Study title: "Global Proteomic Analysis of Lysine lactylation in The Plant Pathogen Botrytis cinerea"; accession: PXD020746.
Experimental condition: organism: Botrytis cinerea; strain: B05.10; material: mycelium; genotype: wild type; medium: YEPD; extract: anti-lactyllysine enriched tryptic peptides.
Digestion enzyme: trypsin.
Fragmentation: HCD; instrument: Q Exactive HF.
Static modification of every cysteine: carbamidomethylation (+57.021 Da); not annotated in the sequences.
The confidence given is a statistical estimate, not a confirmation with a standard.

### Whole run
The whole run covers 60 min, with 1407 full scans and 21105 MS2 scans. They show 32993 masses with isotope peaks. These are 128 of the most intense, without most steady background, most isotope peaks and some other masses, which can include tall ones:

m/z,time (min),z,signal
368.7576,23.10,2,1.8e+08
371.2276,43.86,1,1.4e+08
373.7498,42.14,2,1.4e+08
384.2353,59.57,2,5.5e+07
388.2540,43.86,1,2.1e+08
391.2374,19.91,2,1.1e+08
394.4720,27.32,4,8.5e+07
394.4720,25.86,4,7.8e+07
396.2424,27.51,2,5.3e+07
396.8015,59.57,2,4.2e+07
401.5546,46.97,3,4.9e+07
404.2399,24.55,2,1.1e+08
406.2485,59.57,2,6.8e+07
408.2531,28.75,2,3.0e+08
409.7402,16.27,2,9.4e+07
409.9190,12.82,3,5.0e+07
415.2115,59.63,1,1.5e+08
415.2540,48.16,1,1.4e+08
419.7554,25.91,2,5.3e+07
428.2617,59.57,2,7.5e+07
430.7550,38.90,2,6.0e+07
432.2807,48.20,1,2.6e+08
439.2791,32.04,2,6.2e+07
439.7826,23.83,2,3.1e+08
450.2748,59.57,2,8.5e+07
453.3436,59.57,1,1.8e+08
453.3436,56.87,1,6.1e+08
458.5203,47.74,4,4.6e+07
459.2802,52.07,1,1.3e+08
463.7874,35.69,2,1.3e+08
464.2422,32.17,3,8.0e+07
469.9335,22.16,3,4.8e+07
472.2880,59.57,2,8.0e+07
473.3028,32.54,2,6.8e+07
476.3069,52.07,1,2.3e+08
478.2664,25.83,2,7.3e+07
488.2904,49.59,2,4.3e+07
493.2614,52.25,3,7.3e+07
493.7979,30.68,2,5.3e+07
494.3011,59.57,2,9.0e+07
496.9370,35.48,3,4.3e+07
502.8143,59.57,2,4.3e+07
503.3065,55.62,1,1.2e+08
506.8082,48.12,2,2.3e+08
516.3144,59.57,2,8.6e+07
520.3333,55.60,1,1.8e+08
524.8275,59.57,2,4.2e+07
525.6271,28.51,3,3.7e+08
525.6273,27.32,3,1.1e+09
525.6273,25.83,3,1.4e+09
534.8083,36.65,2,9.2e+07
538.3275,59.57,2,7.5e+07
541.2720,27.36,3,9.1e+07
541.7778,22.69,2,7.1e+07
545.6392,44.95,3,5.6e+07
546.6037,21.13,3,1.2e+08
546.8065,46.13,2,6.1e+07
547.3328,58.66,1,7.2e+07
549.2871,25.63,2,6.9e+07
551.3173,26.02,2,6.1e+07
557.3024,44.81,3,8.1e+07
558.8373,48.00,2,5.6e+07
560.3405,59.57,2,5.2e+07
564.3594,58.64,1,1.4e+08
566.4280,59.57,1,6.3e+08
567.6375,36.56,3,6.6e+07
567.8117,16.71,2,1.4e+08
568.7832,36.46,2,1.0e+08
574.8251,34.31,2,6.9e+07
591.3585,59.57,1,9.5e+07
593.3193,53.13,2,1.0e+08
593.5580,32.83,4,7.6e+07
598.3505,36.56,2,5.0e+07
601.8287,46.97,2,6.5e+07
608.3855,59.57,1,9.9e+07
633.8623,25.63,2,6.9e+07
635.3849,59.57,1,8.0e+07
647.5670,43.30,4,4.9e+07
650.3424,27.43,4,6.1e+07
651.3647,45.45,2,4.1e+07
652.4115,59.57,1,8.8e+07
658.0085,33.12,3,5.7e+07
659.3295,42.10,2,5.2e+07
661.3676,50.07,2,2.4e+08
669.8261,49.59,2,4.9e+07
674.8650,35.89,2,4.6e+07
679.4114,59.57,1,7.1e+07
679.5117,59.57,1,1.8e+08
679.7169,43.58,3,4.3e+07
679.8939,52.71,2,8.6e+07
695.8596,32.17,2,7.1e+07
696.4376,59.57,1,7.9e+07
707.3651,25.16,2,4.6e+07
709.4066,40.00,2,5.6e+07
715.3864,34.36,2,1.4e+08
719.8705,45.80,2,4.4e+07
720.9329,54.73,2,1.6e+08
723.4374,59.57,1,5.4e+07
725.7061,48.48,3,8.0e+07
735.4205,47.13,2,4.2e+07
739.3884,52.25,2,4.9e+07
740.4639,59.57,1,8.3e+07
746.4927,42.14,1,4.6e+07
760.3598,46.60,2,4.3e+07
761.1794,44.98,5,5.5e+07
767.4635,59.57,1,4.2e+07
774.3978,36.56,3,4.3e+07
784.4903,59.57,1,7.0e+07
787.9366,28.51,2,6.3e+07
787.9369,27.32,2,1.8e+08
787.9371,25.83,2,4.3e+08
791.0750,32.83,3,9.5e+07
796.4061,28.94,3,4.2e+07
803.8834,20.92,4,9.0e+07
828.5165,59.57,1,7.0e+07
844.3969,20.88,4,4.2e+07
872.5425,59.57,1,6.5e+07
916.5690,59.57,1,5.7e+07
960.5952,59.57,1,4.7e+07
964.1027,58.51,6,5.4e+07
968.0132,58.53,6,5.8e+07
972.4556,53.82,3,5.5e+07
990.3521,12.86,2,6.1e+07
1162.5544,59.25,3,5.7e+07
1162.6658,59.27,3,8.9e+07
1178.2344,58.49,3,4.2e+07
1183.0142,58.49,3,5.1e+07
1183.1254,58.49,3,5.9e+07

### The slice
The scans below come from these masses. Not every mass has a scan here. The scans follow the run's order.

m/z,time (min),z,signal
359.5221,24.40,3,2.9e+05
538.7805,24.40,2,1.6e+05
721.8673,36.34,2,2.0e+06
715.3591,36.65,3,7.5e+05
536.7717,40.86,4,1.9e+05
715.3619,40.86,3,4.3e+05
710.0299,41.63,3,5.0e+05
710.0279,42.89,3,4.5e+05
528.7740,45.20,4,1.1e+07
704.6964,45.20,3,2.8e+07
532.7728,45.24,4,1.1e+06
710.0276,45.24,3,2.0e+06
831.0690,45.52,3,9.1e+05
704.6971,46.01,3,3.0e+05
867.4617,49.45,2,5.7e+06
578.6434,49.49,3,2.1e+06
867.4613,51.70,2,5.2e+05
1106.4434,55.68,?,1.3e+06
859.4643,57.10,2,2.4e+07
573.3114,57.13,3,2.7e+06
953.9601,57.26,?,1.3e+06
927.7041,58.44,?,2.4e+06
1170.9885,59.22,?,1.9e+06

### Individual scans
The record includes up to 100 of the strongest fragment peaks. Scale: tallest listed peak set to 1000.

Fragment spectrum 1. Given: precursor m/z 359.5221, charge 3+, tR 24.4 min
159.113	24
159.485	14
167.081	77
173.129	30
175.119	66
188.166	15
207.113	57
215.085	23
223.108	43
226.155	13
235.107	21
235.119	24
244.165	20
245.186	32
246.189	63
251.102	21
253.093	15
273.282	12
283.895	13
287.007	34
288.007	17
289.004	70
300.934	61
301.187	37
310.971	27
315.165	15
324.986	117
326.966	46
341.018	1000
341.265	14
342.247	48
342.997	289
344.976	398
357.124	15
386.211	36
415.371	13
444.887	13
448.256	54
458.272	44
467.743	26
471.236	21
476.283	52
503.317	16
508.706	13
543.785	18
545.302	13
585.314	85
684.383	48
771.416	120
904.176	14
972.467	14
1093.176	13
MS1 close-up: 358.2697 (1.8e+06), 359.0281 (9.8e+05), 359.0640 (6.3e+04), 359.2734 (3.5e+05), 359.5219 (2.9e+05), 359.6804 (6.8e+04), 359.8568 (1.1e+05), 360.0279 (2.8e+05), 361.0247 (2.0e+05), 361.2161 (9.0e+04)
Leading candidate: AAYSVHFGPK 0.90
Peaks accounted for: y2-H2O = 226.155; y2 = 244.165; y3 = 301.187; y7++ = 386.211; y4 = 448.256; y8++ = 467.743; y5 = 585.314; y6 = 684.383; y7 = 771.416

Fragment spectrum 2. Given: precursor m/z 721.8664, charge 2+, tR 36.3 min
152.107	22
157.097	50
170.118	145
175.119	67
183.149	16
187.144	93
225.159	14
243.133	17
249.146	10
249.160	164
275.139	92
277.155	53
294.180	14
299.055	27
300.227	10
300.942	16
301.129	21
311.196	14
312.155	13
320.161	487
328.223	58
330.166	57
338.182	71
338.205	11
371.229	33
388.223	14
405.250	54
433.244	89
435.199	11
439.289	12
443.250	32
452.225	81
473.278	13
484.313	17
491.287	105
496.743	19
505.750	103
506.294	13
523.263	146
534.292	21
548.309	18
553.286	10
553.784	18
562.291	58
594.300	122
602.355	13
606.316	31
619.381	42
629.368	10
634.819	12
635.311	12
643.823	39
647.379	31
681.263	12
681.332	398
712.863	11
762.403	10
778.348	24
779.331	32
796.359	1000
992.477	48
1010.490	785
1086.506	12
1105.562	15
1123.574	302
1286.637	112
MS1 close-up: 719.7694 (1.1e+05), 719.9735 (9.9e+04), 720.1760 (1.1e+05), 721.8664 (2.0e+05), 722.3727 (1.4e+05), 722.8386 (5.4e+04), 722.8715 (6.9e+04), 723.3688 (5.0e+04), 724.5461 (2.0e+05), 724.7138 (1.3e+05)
Leading candidate: GVYLK[hydroxyisobutyryl]DSAANYR 0.90
Peaks accounted for: b2 = 157.097; y1 = 175.119; internal YL-CO = 249.160; internal YL = 277.155; internal LK[hydroxyisobutyryl]-CO = 300.227; b3 = 320.161; internal LK[hydroxyisobutyryl] = 328.223; internal K[hydroxyisobutyryl]D = 330.166; y2 = 338.182; a4 = 405.250; b4 = 433.244; y3-NH3 = 435.199; internal LK[hydroxyisobutyryl]D = 443.250; y3 = 452.225; internal YLK[hydroxyisobutyryl] = 491.287; y8-H2O++ = 496.743; y8++ = 505.750; y4 = 523.263; b10++ = 553.286; y9++ = 562.291; y5 = 594.300; internal YLK[hydroxyisobutyryl]D = 606.316; a5 = 619.381; b5-H2O = 629.368; y10-NH3++ = 635.311; y10++ = 643.823; b5 = 647.379; y6 = 681.332; precursor-H2O++ = 712.863; b6 = 762.403; y7-H2O = 778.348; y7-NH3 = 779.331; y7 = 796.359; y8-H2O = 992.477; y8 = 1010.490; b10 = 1105.562; y9 = 1123.574; y10 = 1286.637

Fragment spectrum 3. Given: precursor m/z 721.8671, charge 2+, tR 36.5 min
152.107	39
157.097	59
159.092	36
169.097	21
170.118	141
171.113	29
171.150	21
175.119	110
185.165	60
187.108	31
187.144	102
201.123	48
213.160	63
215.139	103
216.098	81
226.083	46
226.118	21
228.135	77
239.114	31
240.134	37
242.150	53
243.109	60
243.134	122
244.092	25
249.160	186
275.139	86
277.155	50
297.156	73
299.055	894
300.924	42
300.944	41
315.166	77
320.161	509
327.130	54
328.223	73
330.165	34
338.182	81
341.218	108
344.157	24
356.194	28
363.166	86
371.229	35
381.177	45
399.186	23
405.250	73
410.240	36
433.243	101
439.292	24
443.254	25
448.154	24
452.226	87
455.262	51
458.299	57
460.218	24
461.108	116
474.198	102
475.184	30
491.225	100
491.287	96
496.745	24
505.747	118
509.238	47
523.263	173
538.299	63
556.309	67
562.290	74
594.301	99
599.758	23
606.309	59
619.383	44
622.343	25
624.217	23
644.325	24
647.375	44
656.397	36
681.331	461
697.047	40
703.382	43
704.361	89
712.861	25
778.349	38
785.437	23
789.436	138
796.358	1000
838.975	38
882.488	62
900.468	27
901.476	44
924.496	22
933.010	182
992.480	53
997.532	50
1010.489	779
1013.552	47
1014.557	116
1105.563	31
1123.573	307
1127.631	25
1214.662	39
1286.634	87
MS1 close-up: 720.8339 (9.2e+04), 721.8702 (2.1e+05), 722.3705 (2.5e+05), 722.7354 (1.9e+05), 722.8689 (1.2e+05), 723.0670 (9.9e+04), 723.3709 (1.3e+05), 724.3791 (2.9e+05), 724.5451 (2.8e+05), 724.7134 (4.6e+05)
The same precursor as scan 2 and at about the same time. Shared peaks include scan 2's y5, y6, y7, y8, y8++, y9, y9++ and y10.
Leading candidate: GVYLK[hydroxyisobutyryl]DSAANYR 0.90
Peaks accounted for: b2 = 157.097; y1 = 175.119; internal YL-CO = 249.160; internal YL = 277.155; b3 = 320.161; internal LK[hydroxyisobutyryl] = 328.223; internal K[hydroxyisobutyryl]D = 330.165; y2 = 338.182; internal SAAN = 344.157; a4 = 405.250; b4 = 433.243; internal LK[hydroxyisobutyryl]D = 443.254; y3 = 452.226; internal YLK[hydroxyisobutyryl] = 491.287; y8-H2O++ = 496.745; y8++ = 505.747; y4 = 523.263; y9++ = 562.290; y5 = 594.301; internal YLK[hydroxyisobutyryl]D = 606.309; a5 = 619.383; b5 = 647.375; y6 = 681.331; precursor-H2O++ = 712.861; y7-H2O = 778.349; y7 = 796.358; y8-H2O = 992.480; y8 = 1010.489; y9 = 1123.573; y10 = 1286.634

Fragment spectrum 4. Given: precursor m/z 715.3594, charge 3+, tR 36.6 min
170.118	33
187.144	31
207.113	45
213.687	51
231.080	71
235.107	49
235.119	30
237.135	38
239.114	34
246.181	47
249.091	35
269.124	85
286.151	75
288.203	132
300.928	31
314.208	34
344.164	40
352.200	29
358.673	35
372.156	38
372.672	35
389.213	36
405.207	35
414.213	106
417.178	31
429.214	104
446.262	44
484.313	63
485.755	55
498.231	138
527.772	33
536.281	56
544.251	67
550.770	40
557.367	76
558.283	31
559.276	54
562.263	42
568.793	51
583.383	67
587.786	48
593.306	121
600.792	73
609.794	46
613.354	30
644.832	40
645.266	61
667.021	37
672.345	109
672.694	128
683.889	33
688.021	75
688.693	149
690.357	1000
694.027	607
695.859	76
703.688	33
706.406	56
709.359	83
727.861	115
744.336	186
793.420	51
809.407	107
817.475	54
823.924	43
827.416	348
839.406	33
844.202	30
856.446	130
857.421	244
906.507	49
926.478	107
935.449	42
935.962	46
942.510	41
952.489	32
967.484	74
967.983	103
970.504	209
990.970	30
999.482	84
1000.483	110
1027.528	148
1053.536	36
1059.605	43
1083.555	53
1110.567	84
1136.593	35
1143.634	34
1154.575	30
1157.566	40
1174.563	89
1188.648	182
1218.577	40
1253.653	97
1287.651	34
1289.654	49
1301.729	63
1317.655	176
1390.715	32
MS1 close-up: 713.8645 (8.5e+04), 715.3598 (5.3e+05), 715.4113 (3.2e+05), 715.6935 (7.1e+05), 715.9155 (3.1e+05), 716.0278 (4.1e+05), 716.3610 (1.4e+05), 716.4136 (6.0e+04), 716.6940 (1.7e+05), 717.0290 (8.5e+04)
Leading candidate: ERPDM[Oxidation]VLIM[Oxidation]TVHPGFGGQK 0.99
Peaks accounted for: internal M[Oxidation]T-H2O = 231.080; internal HP = 235.119; internal VH = 237.135; internal M[Oxidation]T = 249.091; b2-NH3 = 269.124; b2 = 286.151; b6++ = 372.672; y4 = 389.213; y8++ = 414.213; b7++ = 429.214; b8++ = 485.755; b4 = 498.231; y5 = 536.281; internal PGFGGQ = 544.251; b9++ = 559.276; y11++ = 587.786; y6 = 593.306; b10-H2O++ = 600.792; b10++ = 609.794; b5 = 645.266; y18+++ = 672.345; y7 = 690.357; precursor-CH4SO+++ = 694.027; precursor-H2O+++ = 709.359; b12++ = 727.861; b6 = 744.336; b7-CH4SO = 793.420; y15++ = 823.924; y8 = 827.416; b7-H2O = 839.406; b7 = 857.421; b8-CH4SO = 906.507; y9 = 926.478; b17++ = 935.449; a8 = 942.510; b8-H2O = 952.489; b8 = 970.504; b18-NH3++ = 990.970; b18++ = 999.482; y10 = 1027.528; b9-CH4SO = 1053.536; y11-CH4SO = 1110.567; y11 = 1174.563; b10 = 1218.577; b11-CH4SO = 1253.653; y12 = 1287.651; a11 = 1289.654; b11 = 1317.655; b12-CH4SO = 1390.715

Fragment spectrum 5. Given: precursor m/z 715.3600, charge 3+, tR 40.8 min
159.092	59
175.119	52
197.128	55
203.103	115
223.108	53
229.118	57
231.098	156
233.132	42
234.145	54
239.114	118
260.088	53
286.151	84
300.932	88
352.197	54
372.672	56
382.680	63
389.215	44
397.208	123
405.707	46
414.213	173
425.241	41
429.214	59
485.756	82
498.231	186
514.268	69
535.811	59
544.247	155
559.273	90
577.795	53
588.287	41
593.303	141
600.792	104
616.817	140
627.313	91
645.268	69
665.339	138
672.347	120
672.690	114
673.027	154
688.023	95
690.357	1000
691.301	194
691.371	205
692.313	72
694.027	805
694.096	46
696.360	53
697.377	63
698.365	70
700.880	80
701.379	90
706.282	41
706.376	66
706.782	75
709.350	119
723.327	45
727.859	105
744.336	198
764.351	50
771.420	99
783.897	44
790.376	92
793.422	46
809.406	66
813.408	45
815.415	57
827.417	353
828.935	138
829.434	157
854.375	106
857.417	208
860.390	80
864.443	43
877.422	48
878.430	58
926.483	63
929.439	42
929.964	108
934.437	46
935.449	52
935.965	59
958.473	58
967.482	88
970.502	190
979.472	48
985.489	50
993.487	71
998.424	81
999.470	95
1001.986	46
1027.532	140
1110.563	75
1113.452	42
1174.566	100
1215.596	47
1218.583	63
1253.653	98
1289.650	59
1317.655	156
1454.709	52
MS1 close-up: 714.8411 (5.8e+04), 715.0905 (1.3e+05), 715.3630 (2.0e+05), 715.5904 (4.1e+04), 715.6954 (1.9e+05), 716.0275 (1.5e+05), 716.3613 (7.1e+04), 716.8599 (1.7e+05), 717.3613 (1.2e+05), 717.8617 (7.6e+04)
Same precursor as scan 4, but 4 min later. Recurring here: scan 4's y6, y7, y8, y8++, y9, y10, y11 and y18+++.
Leading candidate: ERPDM[Oxidation]VLIM[Oxidation]TVHPGFGGQK 0.98
Peaks accounted for: b2 = 286.151; b6++ = 372.672; y4 = 389.215; y8++ = 414.213; b7++ = 429.214; b8++ = 485.756; b4 = 498.231; y10++ = 514.268; b9++ = 559.273; y6 = 593.303; b10-H2O++ = 600.792; b5 = 645.268; y18+++ = 672.347; y7 = 690.357; precursor-CH4SO+++ = 694.027; y13++ = 700.880; y13++ iso1 = 701.379; precursor-H2O+++ = 709.350; b12++ = 727.859; b6 = 744.336; b7-CH4SO = 793.422; y15-NH3++ = 815.415; y8 = 827.417; b7 = 857.417; b15++ = 878.430; y9 = 926.483; y17++ = 929.964; b17++ = 935.449; b8 = 970.502; b18++ = 999.470; y10 = 1027.532; y11-CH4SO = 1110.563; y11 = 1174.566; b10 = 1218.583; b11-CH4SO = 1253.653; b11 = 1317.655; b12 = 1454.709

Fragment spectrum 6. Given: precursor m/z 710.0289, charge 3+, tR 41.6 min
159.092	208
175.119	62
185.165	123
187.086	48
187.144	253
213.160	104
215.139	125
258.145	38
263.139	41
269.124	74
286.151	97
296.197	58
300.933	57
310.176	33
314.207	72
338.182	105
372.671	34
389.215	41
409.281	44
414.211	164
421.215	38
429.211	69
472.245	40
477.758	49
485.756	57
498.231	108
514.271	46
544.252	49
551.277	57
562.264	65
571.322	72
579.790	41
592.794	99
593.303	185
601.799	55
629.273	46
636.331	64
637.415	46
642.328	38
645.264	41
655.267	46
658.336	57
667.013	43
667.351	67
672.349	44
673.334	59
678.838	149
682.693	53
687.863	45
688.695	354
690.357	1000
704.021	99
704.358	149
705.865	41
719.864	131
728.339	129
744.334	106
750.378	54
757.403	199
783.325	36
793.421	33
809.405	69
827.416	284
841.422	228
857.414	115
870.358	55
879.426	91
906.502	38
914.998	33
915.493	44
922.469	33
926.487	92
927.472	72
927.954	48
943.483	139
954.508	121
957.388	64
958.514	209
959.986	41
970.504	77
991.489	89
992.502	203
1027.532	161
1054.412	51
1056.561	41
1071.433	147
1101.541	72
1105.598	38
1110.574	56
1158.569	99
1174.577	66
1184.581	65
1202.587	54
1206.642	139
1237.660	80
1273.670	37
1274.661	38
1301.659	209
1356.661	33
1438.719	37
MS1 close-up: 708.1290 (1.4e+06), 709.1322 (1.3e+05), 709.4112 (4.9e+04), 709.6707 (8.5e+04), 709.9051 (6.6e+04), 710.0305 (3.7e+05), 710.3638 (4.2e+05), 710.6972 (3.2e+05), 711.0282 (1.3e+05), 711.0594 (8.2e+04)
Against scan 4, this peptide measures about 15.99 Da lighter. Shared peaks include scan 4's b8++, y4, y6, y7, y8, y8++, y9 and y10. Shifted by that mass, divided by the ion's charge: that scan's b9++ to 551.277, b10 to 1202.587, b10++ to 601.799, b11 to 1301.659, b12++ to 719.864.
Leading candidate: ERPDM[Oxidation]VLIMTVHPGFGGQK 0.98
Peaks accounted for: internal VL-CO = 185.165; internal VL = 213.160; y2-NH3 = 258.145; b2-NH3 = 269.124; b2 = 286.151; b6++ = 372.671; y4 = 389.215; y8++ = 414.211; b7++ = 429.211; b8++ = 485.756; b4 = 498.231; y10++ = 514.271; internal PGFGGQ = 544.252; b9++ = 551.277; y11++ = 579.790; b10-H2O++ = 592.794; y6 = 593.303; b10++ = 601.799; y12++ = 636.331; b11-H2O++ = 642.328; b5 = 645.264; y18+++ = 667.013; y18+++ iso1 = 667.351; y7-NH3 = 673.334; precursor-CH4SO+++ = 688.695; y7 = 690.357; precursor-H2O+++ = 704.021; precursor-NH3+++ = 704.358; b12++ = 719.864; b6 = 744.334; b7-CH4SO = 793.421; y8 = 827.416; b7 = 857.414; b8-CH4SO = 906.502; y9 = 926.487; b8 = 970.504; b18++ = 991.489; y10 = 1027.532; b9 = 1101.541; y11 = 1158.569; b10-H2O = 1184.581; b10 = 1202.587; b11-CH4SO = 1237.660; a11 = 1273.670; b11 = 1301.659; b12 = 1438.719
Probable co-eluting peptide: RIEAGMVWINSSQDSDYR/3 at m/z 709.67, with y1 = 175.119; y2 = 338.182; y5 = 655.267; b6 = 658.336; b7 = 757.403; y6 = 783.325; y7 = 870.358; b8 = 943.483; y8 = 957.388; b9 = 1056.561; y9 = 1071.433

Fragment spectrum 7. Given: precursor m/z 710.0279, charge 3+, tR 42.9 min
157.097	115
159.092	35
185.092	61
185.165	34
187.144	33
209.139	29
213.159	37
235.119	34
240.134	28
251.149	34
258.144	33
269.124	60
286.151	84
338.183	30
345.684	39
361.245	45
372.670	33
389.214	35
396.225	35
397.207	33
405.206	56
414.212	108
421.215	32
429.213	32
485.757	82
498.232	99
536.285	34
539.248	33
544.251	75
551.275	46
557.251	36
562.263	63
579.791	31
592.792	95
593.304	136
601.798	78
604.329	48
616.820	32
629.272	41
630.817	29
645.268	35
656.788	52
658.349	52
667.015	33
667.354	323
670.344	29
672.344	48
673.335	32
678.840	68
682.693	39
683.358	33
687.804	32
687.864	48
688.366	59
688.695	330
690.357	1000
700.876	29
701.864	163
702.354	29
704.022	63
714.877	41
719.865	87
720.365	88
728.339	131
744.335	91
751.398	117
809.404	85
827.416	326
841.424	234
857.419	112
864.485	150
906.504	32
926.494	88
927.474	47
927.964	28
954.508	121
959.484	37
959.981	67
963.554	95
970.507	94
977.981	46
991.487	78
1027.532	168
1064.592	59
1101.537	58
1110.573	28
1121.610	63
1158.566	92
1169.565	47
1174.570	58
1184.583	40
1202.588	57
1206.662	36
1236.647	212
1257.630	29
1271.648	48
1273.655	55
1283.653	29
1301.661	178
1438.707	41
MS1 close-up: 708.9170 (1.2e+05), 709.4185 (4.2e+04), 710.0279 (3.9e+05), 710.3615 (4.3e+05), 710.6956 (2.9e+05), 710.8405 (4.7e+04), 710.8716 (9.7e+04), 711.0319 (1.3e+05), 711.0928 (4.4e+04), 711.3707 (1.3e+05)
The same precursor as scan 6. Recurring here: that scan's y7, y8, y8++, y9, y10, y11, y11++ and y18+++.
Leading candidate: ERPDM[Oxidation]VLIMTVHPGFGGQK 0.95
Peaks accounted for: internal VL-CO = 185.165; internal VL = 213.159; internal HP = 235.119; y2-NH3 = 258.144; b2-NH3 = 269.124; b2 = 286.151; internal TVH = 338.183; y7++ = 345.684; b6++ = 372.670; y4 = 389.214; y8++ = 414.212; b7++ = 429.213; b8++ = 485.757; b4 = 498.232; y5 = 536.285; internal PGFGGQ = 544.251; b9++ = 551.275; y11++ = 579.791; b10-H2O++ = 592.792; y6 = 593.304; b10++ = 601.798; b5 = 645.268; y18+++ = 667.015; y7-NH3 = 673.335; precursor-CH4SO+++ = 688.695; y7 = 690.357; precursor-H2O+++ = 704.022; b12++ = 719.865; b12++ iso1 = 720.365; b6 = 744.335; y8 = 827.416; b7 = 857.419; b8-CH4SO = 906.504; y9 = 926.494; b8 = 970.507; b18++ = 991.487; y10 = 1027.532; b9 = 1101.537; y11 = 1158.566; b10-H2O = 1184.583; b10 = 1202.588; y12 = 1271.648; b11-H2O = 1283.653; b11 = 1301.661; b12 = 1438.707

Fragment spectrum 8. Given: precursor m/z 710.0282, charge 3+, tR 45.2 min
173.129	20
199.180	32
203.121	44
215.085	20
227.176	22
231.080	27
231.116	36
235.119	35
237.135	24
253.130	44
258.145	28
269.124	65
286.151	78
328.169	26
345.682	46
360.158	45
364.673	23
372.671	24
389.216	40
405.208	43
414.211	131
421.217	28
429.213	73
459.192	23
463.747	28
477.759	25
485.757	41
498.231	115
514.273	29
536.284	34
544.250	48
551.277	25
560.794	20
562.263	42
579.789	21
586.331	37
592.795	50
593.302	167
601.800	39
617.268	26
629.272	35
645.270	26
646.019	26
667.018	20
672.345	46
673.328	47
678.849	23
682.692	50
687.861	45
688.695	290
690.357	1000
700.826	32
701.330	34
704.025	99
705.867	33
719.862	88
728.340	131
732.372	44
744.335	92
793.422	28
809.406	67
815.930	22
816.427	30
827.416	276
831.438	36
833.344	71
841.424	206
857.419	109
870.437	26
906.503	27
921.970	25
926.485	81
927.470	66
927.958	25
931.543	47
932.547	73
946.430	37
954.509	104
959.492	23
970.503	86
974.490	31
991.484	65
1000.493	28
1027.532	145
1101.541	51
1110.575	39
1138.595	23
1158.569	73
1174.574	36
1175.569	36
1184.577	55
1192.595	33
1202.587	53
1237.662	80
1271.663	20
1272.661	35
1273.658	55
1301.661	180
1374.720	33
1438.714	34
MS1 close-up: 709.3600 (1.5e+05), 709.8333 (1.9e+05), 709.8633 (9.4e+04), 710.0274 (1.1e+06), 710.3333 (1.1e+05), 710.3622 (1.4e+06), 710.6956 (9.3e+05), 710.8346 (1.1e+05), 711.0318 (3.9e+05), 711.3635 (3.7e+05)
Same precursor as scan 7, but 2 min later. Shared peaks include that scan's y8, y8++, y9, y10, y11, y11++, y12 and y18+++.
Leading candidate: ERPDM[Oxidation]VLIMTVHPGFGGQK 0.98
Peaks accounted for: internal LI-CO = 199.180; internal LI = 227.176; internal HP = 235.119; internal VH = 237.135; y2-NH3 = 258.145; b2-NH3 = 269.124; b2 = 286.151; y7++ = 345.682; b6++ = 372.671; y4 = 389.216; y8++ = 414.211; b7++ = 429.213; internal PDM[Oxidation]V = 459.192; y9++ = 463.747; b8++ = 485.757; b4 = 498.231; y10++ = 514.273; y5 = 536.284; internal PGFGGQ = 544.250; b9++ = 551.277; y11++ = 579.789; b10-H2O++ = 592.795; y6 = 593.302; b10++ = 601.800; a5 = 617.268; b5 = 645.270; y18+++ = 667.018; y7-NH3 = 673.328; precursor-CH4SO+++ = 688.695; y7 = 690.357; precursor-H2O+++ = 704.025; b12++ = 719.862; b6 = 744.335; b7-CH4SO = 793.422; y15++ = 815.930; y15++ iso1 = 816.427; y8 = 827.416; b7 = 857.419; b15++ = 870.437; b8-CH4SO = 906.503; y17++ = 921.970; y9 = 926.485; b8 = 970.503; b18++ = 991.484; y10 = 1027.532; b9 = 1101.541; b10-CH4SO = 1138.595; y11 = 1158.569; b10-H2O = 1184.577; b10 = 1202.587; b11-CH4SO = 1237.662; y12 = 1271.663; a11 = 1273.658; b11 = 1301.661; b12-CH4SO = 1374.720; b12 = 1438.714

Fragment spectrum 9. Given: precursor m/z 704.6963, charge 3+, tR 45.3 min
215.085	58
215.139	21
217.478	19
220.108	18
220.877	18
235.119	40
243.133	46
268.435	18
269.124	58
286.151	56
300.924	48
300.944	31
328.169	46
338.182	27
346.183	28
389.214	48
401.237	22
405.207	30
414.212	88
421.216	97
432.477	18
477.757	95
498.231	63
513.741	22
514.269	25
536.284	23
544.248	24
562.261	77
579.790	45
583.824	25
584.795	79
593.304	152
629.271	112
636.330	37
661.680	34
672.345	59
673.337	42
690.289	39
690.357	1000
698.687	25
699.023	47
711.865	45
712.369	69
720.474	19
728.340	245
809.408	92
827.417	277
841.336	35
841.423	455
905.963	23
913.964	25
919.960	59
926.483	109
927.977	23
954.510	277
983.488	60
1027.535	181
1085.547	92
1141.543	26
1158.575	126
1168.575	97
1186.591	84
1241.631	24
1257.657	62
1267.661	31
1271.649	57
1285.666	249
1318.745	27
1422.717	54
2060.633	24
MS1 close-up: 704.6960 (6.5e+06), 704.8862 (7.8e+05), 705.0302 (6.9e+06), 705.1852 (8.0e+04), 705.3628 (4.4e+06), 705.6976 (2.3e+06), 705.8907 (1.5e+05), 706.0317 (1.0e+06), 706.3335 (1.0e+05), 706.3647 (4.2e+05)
Against scan 7, this peptide measures about 15.99 Da lighter. Recurring here: scan 7's y7, y8, y8++, y9, y10, y11, y11++ and y12. Moved by the same mass, divided by the ion's charge: that scan's b5 to 629.271, b6 to 728.340, b7 to 841.423, b7++ to 421.216, b8 to 954.510.
Leading candidate: ERPDMVLIMTVHPGFGGQK 0.98
Peaks accounted for: internal HP = 235.119; b2-NH3 = 269.124; b2 = 286.151; internal TVH = 338.182; y4 = 389.214; y8++ = 414.212; b7++ = 421.216; b8++ = 477.757; b4 = 498.231; y10++ = 514.269; y5 = 536.284; internal PGFGGQ = 544.248; y11++ = 579.790; b10-H2O++ = 584.795; y6 = 593.304; b5 = 629.271; y12++ = 636.330; y18+++ = 661.680; y7-NH3 = 673.337; y7 = 690.357; precursor-H2O+++ = 698.687; precursor-NH3+++ = 699.023; b12++ = 711.865; b12++ iso1 = 712.369; b6 = 728.340; y8 = 827.417; b7 = 841.423; y17++ = 913.964; y9 = 926.483; b8 = 954.510; b18++ = 983.488; y10 = 1027.535; b9 = 1085.547; y11-NH3 = 1141.543; y11 = 1158.575; b10-H2O = 1168.575; b10 = 1186.591; b11-H2O = 1267.661; y12 = 1271.649; b11 = 1285.666; b12 = 1422.717

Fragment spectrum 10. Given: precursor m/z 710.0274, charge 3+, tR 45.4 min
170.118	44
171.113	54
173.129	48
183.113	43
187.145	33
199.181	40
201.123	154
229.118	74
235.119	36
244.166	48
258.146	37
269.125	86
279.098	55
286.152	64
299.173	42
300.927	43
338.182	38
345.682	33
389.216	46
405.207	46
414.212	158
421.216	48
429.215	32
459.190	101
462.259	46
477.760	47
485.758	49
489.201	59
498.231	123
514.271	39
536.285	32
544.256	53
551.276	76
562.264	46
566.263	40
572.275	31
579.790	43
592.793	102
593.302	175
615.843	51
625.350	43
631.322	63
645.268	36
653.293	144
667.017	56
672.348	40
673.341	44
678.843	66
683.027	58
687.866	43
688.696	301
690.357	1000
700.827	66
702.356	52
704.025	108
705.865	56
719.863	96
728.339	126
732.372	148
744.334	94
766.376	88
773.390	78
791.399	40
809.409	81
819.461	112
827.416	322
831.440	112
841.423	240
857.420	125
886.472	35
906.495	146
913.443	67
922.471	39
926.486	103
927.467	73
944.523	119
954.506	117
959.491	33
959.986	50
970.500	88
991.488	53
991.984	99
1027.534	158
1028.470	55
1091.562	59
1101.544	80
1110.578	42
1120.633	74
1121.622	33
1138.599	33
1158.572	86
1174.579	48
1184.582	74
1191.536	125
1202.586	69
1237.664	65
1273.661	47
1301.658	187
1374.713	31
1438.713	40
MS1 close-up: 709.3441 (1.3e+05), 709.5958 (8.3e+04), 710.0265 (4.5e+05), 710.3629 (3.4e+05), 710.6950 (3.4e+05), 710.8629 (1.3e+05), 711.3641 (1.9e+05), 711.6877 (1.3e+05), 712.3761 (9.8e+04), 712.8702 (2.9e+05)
The same precursor as scan 7, but 2 min later. The peaks in common include scan 7's y7++, y8, y8++, y9, y10, y11, y11++ and y18+++.
Leading candidate: ERPDM[Oxidation]VLIMTVHPGFGGQK 0.98
Peaks accounted for: internal TV-CO = 173.129; internal TV-H2O = 183.113; internal TV = 201.123; internal HP = 235.119; y2-NH3 = 258.146; b2-NH3 = 269.125; b2 = 286.152; internal TVH = 338.182; y7++ = 345.682; y4 = 389.216; y8++ = 414.212; b7++ = 429.215; internal PDM[Oxidation]V = 459.190; b8++ = 485.758; b4 = 498.231; y10++ = 514.271; y5 = 536.285; internal PGFGGQ = 544.256; b9++ = 551.276; internal PDM[Oxidation]VL = 572.275; y11++ = 579.790; b10-H2O++ = 592.793; y6 = 593.302; b5 = 645.268; y18+++ = 667.017; precursor-CH4SO+++ = 688.696; y7 = 690.357; precursor-H2O+++ = 704.025; b12++ = 719.863; b6 = 744.334; y8 = 827.416; b7 = 857.420; y17-NH3++ = 913.443; y9 = 926.486; b8 = 970.500; b18++ = 991.488; b18++ iso1 = 991.984; y10 = 1027.534; b9 = 1101.544; b10-CH4SO = 1138.599; y11 = 1158.572; b10-H2O = 1184.582; b10 = 1202.586; b11-CH4SO = 1237.664; a11 = 1273.661; b11 = 1301.658; b12-CH4SO = 1374.713; b12 = 1438.713

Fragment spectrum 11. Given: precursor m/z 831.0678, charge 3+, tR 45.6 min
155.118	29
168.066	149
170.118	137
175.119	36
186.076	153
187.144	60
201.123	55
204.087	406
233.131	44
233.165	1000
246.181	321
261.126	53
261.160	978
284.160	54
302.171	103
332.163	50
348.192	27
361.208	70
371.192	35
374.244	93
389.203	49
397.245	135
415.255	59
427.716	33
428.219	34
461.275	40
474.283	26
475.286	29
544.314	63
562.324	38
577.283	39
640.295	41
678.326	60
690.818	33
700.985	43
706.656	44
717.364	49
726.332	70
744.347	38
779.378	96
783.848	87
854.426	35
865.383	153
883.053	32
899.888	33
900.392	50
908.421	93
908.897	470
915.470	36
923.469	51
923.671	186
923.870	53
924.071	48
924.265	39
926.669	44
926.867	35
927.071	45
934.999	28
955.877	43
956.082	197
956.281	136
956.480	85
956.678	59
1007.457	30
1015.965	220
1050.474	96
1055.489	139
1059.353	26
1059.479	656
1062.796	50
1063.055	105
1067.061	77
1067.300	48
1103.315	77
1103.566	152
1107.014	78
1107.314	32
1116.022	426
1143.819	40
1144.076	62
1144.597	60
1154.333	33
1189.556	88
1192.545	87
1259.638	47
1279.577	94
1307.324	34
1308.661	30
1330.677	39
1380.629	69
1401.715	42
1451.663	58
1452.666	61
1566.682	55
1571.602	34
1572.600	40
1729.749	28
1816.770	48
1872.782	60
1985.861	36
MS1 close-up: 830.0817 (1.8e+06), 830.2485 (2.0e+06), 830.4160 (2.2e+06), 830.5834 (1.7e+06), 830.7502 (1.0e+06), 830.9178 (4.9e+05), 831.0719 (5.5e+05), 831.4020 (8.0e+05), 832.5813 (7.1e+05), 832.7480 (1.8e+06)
Leading candidate: IFISK[hydroxyisobutyryl]SYDATSHFETTTDDVK 0.90
Peaks accounted for: internal IS = 201.123; a2 = 233.165; y2 = 246.181; b2 = 261.160; internal SK[hydroxyisobutyryl]-H2O = 284.160; internal SK[hydroxyisobutyryl] = 302.171; internal FIS = 348.192; y3 = 361.208; internal SK[hydroxyisobutyryl]S-H2O = 371.192; b3 = 374.244; internal SK[hydroxyisobutyryl]S = 389.203; internal ISK[hydroxyisobutyryl]-H2O = 397.245; internal ISK[hydroxyisobutyryl] = 415.255; b4 = 461.275; internal FISK[hydroxyisobutyryl] = 562.324; y5 = 577.283; y11++ = 640.295; y6 = 678.326; y12++ = 690.818; y18+++ = 706.656; y13++ = 726.332; y19+++ = 744.347; y7 = 779.378; y14++ = 783.848; y15++ = 865.383; y16-H2O++ = 899.888; y16-NH3++ = 900.392; y8 = 908.421; y16++ = 908.897; y17-NH3++ = 1007.457; y17++ = 1015.965; y18-H2O++ = 1050.474; y9 = 1055.489; y18++ = 1059.479; y19-H2O++ = 1107.014; y19++ = 1116.022; y20++ = 1189.556; y10 = 1192.545; y11 = 1279.577; y12 = 1380.629; y13 = 1451.663; y13 iso1 = 1452.666; y14 = 1566.682; y15 = 1729.749

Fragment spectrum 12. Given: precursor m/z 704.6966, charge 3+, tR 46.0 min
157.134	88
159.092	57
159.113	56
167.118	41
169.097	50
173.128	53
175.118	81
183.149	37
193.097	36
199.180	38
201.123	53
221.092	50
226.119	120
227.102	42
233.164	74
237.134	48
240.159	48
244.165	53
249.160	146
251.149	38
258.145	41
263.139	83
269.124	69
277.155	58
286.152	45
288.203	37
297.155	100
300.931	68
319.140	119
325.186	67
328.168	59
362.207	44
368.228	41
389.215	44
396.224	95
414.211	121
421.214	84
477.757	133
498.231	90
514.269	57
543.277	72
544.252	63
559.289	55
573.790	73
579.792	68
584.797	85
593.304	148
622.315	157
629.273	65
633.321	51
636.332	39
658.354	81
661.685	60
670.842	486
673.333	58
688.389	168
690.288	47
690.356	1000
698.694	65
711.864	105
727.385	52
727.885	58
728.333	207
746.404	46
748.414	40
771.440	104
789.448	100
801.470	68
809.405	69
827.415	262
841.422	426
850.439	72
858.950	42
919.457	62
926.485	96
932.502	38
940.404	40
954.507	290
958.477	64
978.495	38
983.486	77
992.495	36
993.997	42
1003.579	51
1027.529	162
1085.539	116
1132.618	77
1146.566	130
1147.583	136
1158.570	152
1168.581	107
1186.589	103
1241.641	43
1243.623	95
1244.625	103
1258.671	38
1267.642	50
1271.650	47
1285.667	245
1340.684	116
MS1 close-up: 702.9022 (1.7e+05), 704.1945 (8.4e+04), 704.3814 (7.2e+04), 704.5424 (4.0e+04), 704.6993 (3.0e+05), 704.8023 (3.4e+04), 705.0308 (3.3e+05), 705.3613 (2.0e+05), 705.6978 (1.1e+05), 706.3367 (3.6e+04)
Same precursor as scan 9. The peaks in common include that scan's y9, y10, y10++, y11, y11++, y12, y12++ and y18+++.
Leading candidate: ERPDMVLIMTVHPGFGGQK 0.98
Peaks accounted for: internal TV-CO = 173.128; internal TV = 201.123; internal VH = 237.134; y2-NH3 = 258.145; b2-NH3 = 269.124; b2 = 286.152; y6++ = 297.155; internal GFGG = 319.140; y4 = 389.215; y8++ = 414.211; b7++ = 421.214; b8++ = 477.757; b4 = 498.231; y10++ = 514.269; b9++ = 543.277; internal PGFGGQ = 544.252; y11++ = 579.792; b10-H2O++ = 584.797; y6 = 593.304; b5 = 629.273; y12++ = 636.332; y18+++ = 661.685; y7-NH3 = 673.333; y7 = 690.356; precursor-H2O+++ = 698.694; b12++ = 711.864; b6 = 728.333; y8 = 827.415; b7 = 841.422; b17++ = 919.457; y9 = 926.485; b8 = 954.507; b18++ = 983.486; y10 = 1027.529; b9 = 1085.539; y11 = 1158.570; b10-H2O = 1168.581; b10 = 1186.589; b11-H2O = 1267.642; y12 = 1271.650; b11 = 1285.667

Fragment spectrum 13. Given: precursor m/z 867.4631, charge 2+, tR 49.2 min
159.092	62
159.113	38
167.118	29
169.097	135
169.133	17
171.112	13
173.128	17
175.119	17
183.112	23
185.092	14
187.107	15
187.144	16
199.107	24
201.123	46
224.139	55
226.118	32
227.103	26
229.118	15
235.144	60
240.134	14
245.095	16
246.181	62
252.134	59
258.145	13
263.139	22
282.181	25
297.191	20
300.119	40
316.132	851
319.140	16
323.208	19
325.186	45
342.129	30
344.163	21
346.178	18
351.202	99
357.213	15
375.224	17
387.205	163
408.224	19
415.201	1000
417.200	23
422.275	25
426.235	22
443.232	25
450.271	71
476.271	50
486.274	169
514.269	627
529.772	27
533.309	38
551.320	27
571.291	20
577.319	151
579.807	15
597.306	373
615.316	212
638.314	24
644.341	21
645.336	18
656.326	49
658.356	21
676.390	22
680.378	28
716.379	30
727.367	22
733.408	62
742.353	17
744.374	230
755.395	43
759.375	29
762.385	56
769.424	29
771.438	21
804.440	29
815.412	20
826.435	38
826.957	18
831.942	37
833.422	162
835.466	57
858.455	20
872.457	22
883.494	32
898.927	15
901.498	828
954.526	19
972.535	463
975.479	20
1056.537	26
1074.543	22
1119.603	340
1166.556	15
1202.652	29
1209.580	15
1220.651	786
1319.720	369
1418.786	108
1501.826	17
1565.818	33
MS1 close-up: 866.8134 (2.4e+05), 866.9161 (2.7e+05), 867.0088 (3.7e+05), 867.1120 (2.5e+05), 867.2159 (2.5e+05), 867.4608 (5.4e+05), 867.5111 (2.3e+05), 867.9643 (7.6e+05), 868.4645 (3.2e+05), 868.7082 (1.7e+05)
Leading candidate: PGM[Oxidation]IVTFAPAGVTTEVK 0.95
Peaks accounted for: internal AP = 169.097; internal VT-CO = 173.128; internal VT-H2O = 183.112; internal VT = 201.123; internal PAG = 226.118; internal EV = 229.118; internal APA = 240.134; y2 = 246.181; internal GVT = 258.145; internal PAGV = 325.186; b4-CH4SO = 351.202; y3-H2O = 357.213; y3 = 375.224; a4 = 387.205; b4 = 415.201; internal PAGVT = 426.235; b5-CH4SO = 450.271; y4 = 476.271; a5 = 486.274; b5 = 514.269; b6-CH4SO = 551.320; y5 = 577.319; b6-H2O = 597.306; b6 = 615.316; y6 = 676.390; y7-NH3 = 716.379; y7 = 733.408; b7-H2O = 744.374; b7 = 762.385; b8-CH4SO = 769.424; y8 = 804.440; b8-H2O = 815.412; b8 = 833.422; precursor-CH4SO++ = 835.466; precursor-H2O++ = 858.455; y9-H2O = 883.494; y9 = 901.498; y10-H2O = 954.526; y10 = 972.535; y11 = 1119.603; y12 = 1220.651; y13 = 1319.720

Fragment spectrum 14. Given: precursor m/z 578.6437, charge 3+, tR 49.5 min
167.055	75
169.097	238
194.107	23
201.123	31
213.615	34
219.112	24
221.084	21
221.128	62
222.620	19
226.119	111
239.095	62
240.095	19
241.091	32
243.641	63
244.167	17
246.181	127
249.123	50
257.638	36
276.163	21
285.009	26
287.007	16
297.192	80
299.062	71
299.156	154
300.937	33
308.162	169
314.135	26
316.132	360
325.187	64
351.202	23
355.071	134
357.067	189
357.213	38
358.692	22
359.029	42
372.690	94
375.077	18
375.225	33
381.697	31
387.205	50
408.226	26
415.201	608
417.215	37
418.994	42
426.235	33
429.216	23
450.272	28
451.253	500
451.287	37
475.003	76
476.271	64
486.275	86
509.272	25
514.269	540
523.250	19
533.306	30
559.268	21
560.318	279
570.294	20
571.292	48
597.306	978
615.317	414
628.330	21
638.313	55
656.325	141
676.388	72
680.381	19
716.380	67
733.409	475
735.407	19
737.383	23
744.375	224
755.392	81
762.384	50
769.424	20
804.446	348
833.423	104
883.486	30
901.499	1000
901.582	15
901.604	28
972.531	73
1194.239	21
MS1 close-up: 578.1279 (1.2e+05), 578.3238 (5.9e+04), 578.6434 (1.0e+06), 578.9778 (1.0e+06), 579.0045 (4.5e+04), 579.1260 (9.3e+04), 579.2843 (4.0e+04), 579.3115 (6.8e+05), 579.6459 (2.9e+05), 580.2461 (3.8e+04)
Same neutral mass as scan 13, in a different charge state and at about the same time. Recurring here: that scan's y2, y3, y4, y6, y7, y8, y9 and y10.
Leading candidate: PGM[Oxidation]IVTFAPAGVTTEVK 0.90 / P[Oxidation]GMIVTFAPAGVTTEVK 0.05
Same sequence; the site is what is uncertain.
Peaks accounted for (best match): internal AP = 169.097; internal VT = 201.123; internal FA = 219.112; internal TF-CO = 221.128; internal PAG = 226.119; y2 = 246.181; internal TF = 249.123; internal PAGV = 325.187; b4-CH4SO = 351.202; y3-H2O = 357.213; y7-NH3++ = 358.692; y3 = 375.225; a4 = 387.205; b4 = 415.201; internal GM[Oxidation]IV = 417.215; internal PAGVT = 426.235; b5-CH4SO = 450.272; y9++ = 451.253; y4 = 476.271; a5 = 486.275; b5 = 514.269; b6-H2O = 597.306; b6 = 615.317; y6 = 676.388; y7-NH3 = 716.380; y7 = 733.409; b7-H2O = 744.375; b7 = 762.384; b8-CH4SO = 769.424; y8 = 804.446; b8 = 833.423; y9-H2O = 883.486; y9 = 901.499; y10 = 972.531

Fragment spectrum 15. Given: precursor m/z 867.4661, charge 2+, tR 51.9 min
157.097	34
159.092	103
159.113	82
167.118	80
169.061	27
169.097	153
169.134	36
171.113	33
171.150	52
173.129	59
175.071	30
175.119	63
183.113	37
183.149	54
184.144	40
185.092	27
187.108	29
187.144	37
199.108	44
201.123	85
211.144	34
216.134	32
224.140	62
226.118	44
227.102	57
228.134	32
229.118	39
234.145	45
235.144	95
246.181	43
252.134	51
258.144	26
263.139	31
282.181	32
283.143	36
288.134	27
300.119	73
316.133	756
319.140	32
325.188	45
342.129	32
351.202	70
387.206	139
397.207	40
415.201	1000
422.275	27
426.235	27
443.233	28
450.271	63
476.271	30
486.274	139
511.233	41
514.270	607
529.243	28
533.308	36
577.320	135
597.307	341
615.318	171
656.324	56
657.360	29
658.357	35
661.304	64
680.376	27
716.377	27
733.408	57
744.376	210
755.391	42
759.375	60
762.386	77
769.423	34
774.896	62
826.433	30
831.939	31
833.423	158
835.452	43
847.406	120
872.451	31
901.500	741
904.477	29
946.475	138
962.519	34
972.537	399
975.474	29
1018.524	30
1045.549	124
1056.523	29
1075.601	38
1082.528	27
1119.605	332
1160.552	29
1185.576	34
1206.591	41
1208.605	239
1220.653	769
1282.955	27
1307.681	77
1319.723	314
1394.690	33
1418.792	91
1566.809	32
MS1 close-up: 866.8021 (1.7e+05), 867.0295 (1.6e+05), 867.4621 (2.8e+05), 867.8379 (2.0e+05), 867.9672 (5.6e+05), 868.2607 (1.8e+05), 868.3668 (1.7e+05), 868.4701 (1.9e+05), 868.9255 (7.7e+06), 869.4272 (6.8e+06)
The same precursor as scan 13, but 3 min later. The peaks in common include that scan's y4, y5, y7, y9, y10, y11, y12 and y13.
Leading candidate: PGM[Oxidation]IVTFAPAGVTTEVK 0.85
Peaks accounted for: internal GV = 157.097; internal AP = 169.097; internal VT-CO = 173.129; internal VT-H2O = 183.113; internal VT = 201.123; internal PAG = 226.118; internal AGV = 228.134; internal EV = 229.118; y2 = 246.181; internal GVT = 258.144; internal PAGV = 325.188; b4-CH4SO = 351.202; a4 = 387.206; b4 = 415.201; internal PAGVT = 426.235; b5-CH4SO = 450.271; y4 = 476.271; a5 = 486.274; b5 = 514.270; y5 = 577.320; b6-H2O = 597.307; b6 = 615.318; y7-NH3 = 716.377; y7 = 733.408; b7-H2O = 744.376; b7 = 762.386; b8-CH4SO = 769.423; b8 = 833.423; y9 = 901.500; y10 = 972.537; y11 = 1119.605; y12 = 1220.653; y13 = 1319.723

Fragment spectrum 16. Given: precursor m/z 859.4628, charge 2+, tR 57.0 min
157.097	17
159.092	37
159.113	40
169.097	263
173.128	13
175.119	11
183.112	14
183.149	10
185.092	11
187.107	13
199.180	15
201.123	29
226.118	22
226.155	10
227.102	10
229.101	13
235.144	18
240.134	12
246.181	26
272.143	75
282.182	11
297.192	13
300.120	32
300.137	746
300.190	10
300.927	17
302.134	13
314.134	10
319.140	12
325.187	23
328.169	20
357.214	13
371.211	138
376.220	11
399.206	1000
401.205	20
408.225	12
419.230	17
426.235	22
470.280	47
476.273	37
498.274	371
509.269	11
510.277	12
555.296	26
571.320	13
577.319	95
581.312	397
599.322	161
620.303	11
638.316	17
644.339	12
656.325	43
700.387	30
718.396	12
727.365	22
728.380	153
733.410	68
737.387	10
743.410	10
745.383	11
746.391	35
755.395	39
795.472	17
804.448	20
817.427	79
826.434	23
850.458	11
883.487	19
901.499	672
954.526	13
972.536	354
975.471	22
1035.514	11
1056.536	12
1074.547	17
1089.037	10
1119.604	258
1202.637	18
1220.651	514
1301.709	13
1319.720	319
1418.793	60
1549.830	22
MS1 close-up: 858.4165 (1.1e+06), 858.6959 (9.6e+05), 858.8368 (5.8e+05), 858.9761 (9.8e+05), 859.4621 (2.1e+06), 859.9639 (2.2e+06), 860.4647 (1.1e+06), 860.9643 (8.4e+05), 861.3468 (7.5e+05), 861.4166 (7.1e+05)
Compared with scan 14, the neutral mass is about 16.00 Da lighter. Shared peaks include that scan's y2, y4, y7, y8, y9 and y10. Shifted by that mass: scan 14's b4 to 399.206, b5 to 498.274, b6 to 599.322, b7 to 746.391, b8 to 817.427.
Leading candidate: PGMIVTFAPAGVTTEVK 0.99
Peaks accounted for: internal GV = 157.097; internal AP = 169.097; internal VT-CO = 173.128; internal VT-H2O = 183.112; internal VT = 201.123; internal PAG = 226.118; internal APA = 240.134; y2 = 246.181; internal PAGV = 325.187; y3-H2O = 357.214; a4 = 371.211; b4 = 399.206; internal VTFA = 419.230; internal PAGVT = 426.235; a5 = 470.280; y4 = 476.273; b5 = 498.274; y5 = 577.319; b6-H2O = 581.312; b6 = 599.322; a7 = 718.396; b7-H2O = 728.380; y7 = 733.410; b7 = 746.391; y8 = 804.448; b8 = 817.427; precursor-H2O++ = 850.458; y9-H2O = 883.487; y9 = 901.499; y10-H2O = 954.526; y10 = 972.536; y11 = 1119.604; y12-H2O = 1202.637; y12 = 1220.651; y13-H2O = 1301.709; y13 = 1319.720

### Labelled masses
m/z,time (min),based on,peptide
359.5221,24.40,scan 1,AAYSVHFGPK
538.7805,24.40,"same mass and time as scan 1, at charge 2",AAYSVHFGPK
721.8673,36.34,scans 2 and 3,GVYLK[hydroxyisobutyryl]DSAANYR
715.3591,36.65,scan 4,ERPDM[Oxidation]VLIM[Oxidation]TVHPGFGGQK
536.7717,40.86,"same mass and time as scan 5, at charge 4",ERPDM[Oxidation]VLIM[Oxidation]TVHPGFGGQK
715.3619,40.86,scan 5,ERPDM[Oxidation]VLIM[Oxidation]TVHPGFGGQK
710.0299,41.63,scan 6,ERPDM[Oxidation]VLIMTVHPGFGGQK
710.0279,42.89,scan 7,ERPDM[Oxidation]VLIMTVHPGFGGQK
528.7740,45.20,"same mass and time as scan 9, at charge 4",ERPDMVLIMTVHPGFGGQK
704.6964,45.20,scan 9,ERPDMVLIMTVHPGFGGQK
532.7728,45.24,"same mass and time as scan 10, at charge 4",ERPDM[Oxidation]VLIMTVHPGFGGQK
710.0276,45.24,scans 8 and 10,ERPDM[Oxidation]VLIMTVHPGFGGQK
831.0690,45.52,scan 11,IFISK[hydroxyisobutyryl]SYDATSHFETTTDDVK
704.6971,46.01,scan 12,ERPDMVLIMTVHPGFGGQK
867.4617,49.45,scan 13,PGM[Oxidation]IVTFAPAGVTTEVK
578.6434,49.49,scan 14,PGM[Oxidation]IVTFAPAGVTTEVK (site uncertain)
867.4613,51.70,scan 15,PGM[Oxidation]IVTFAPAGVTTEVK
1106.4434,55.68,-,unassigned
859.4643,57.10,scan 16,PGMIVTFAPAGVTTEVK
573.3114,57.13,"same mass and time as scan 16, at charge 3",PGMIVTFAPAGVTTEVK
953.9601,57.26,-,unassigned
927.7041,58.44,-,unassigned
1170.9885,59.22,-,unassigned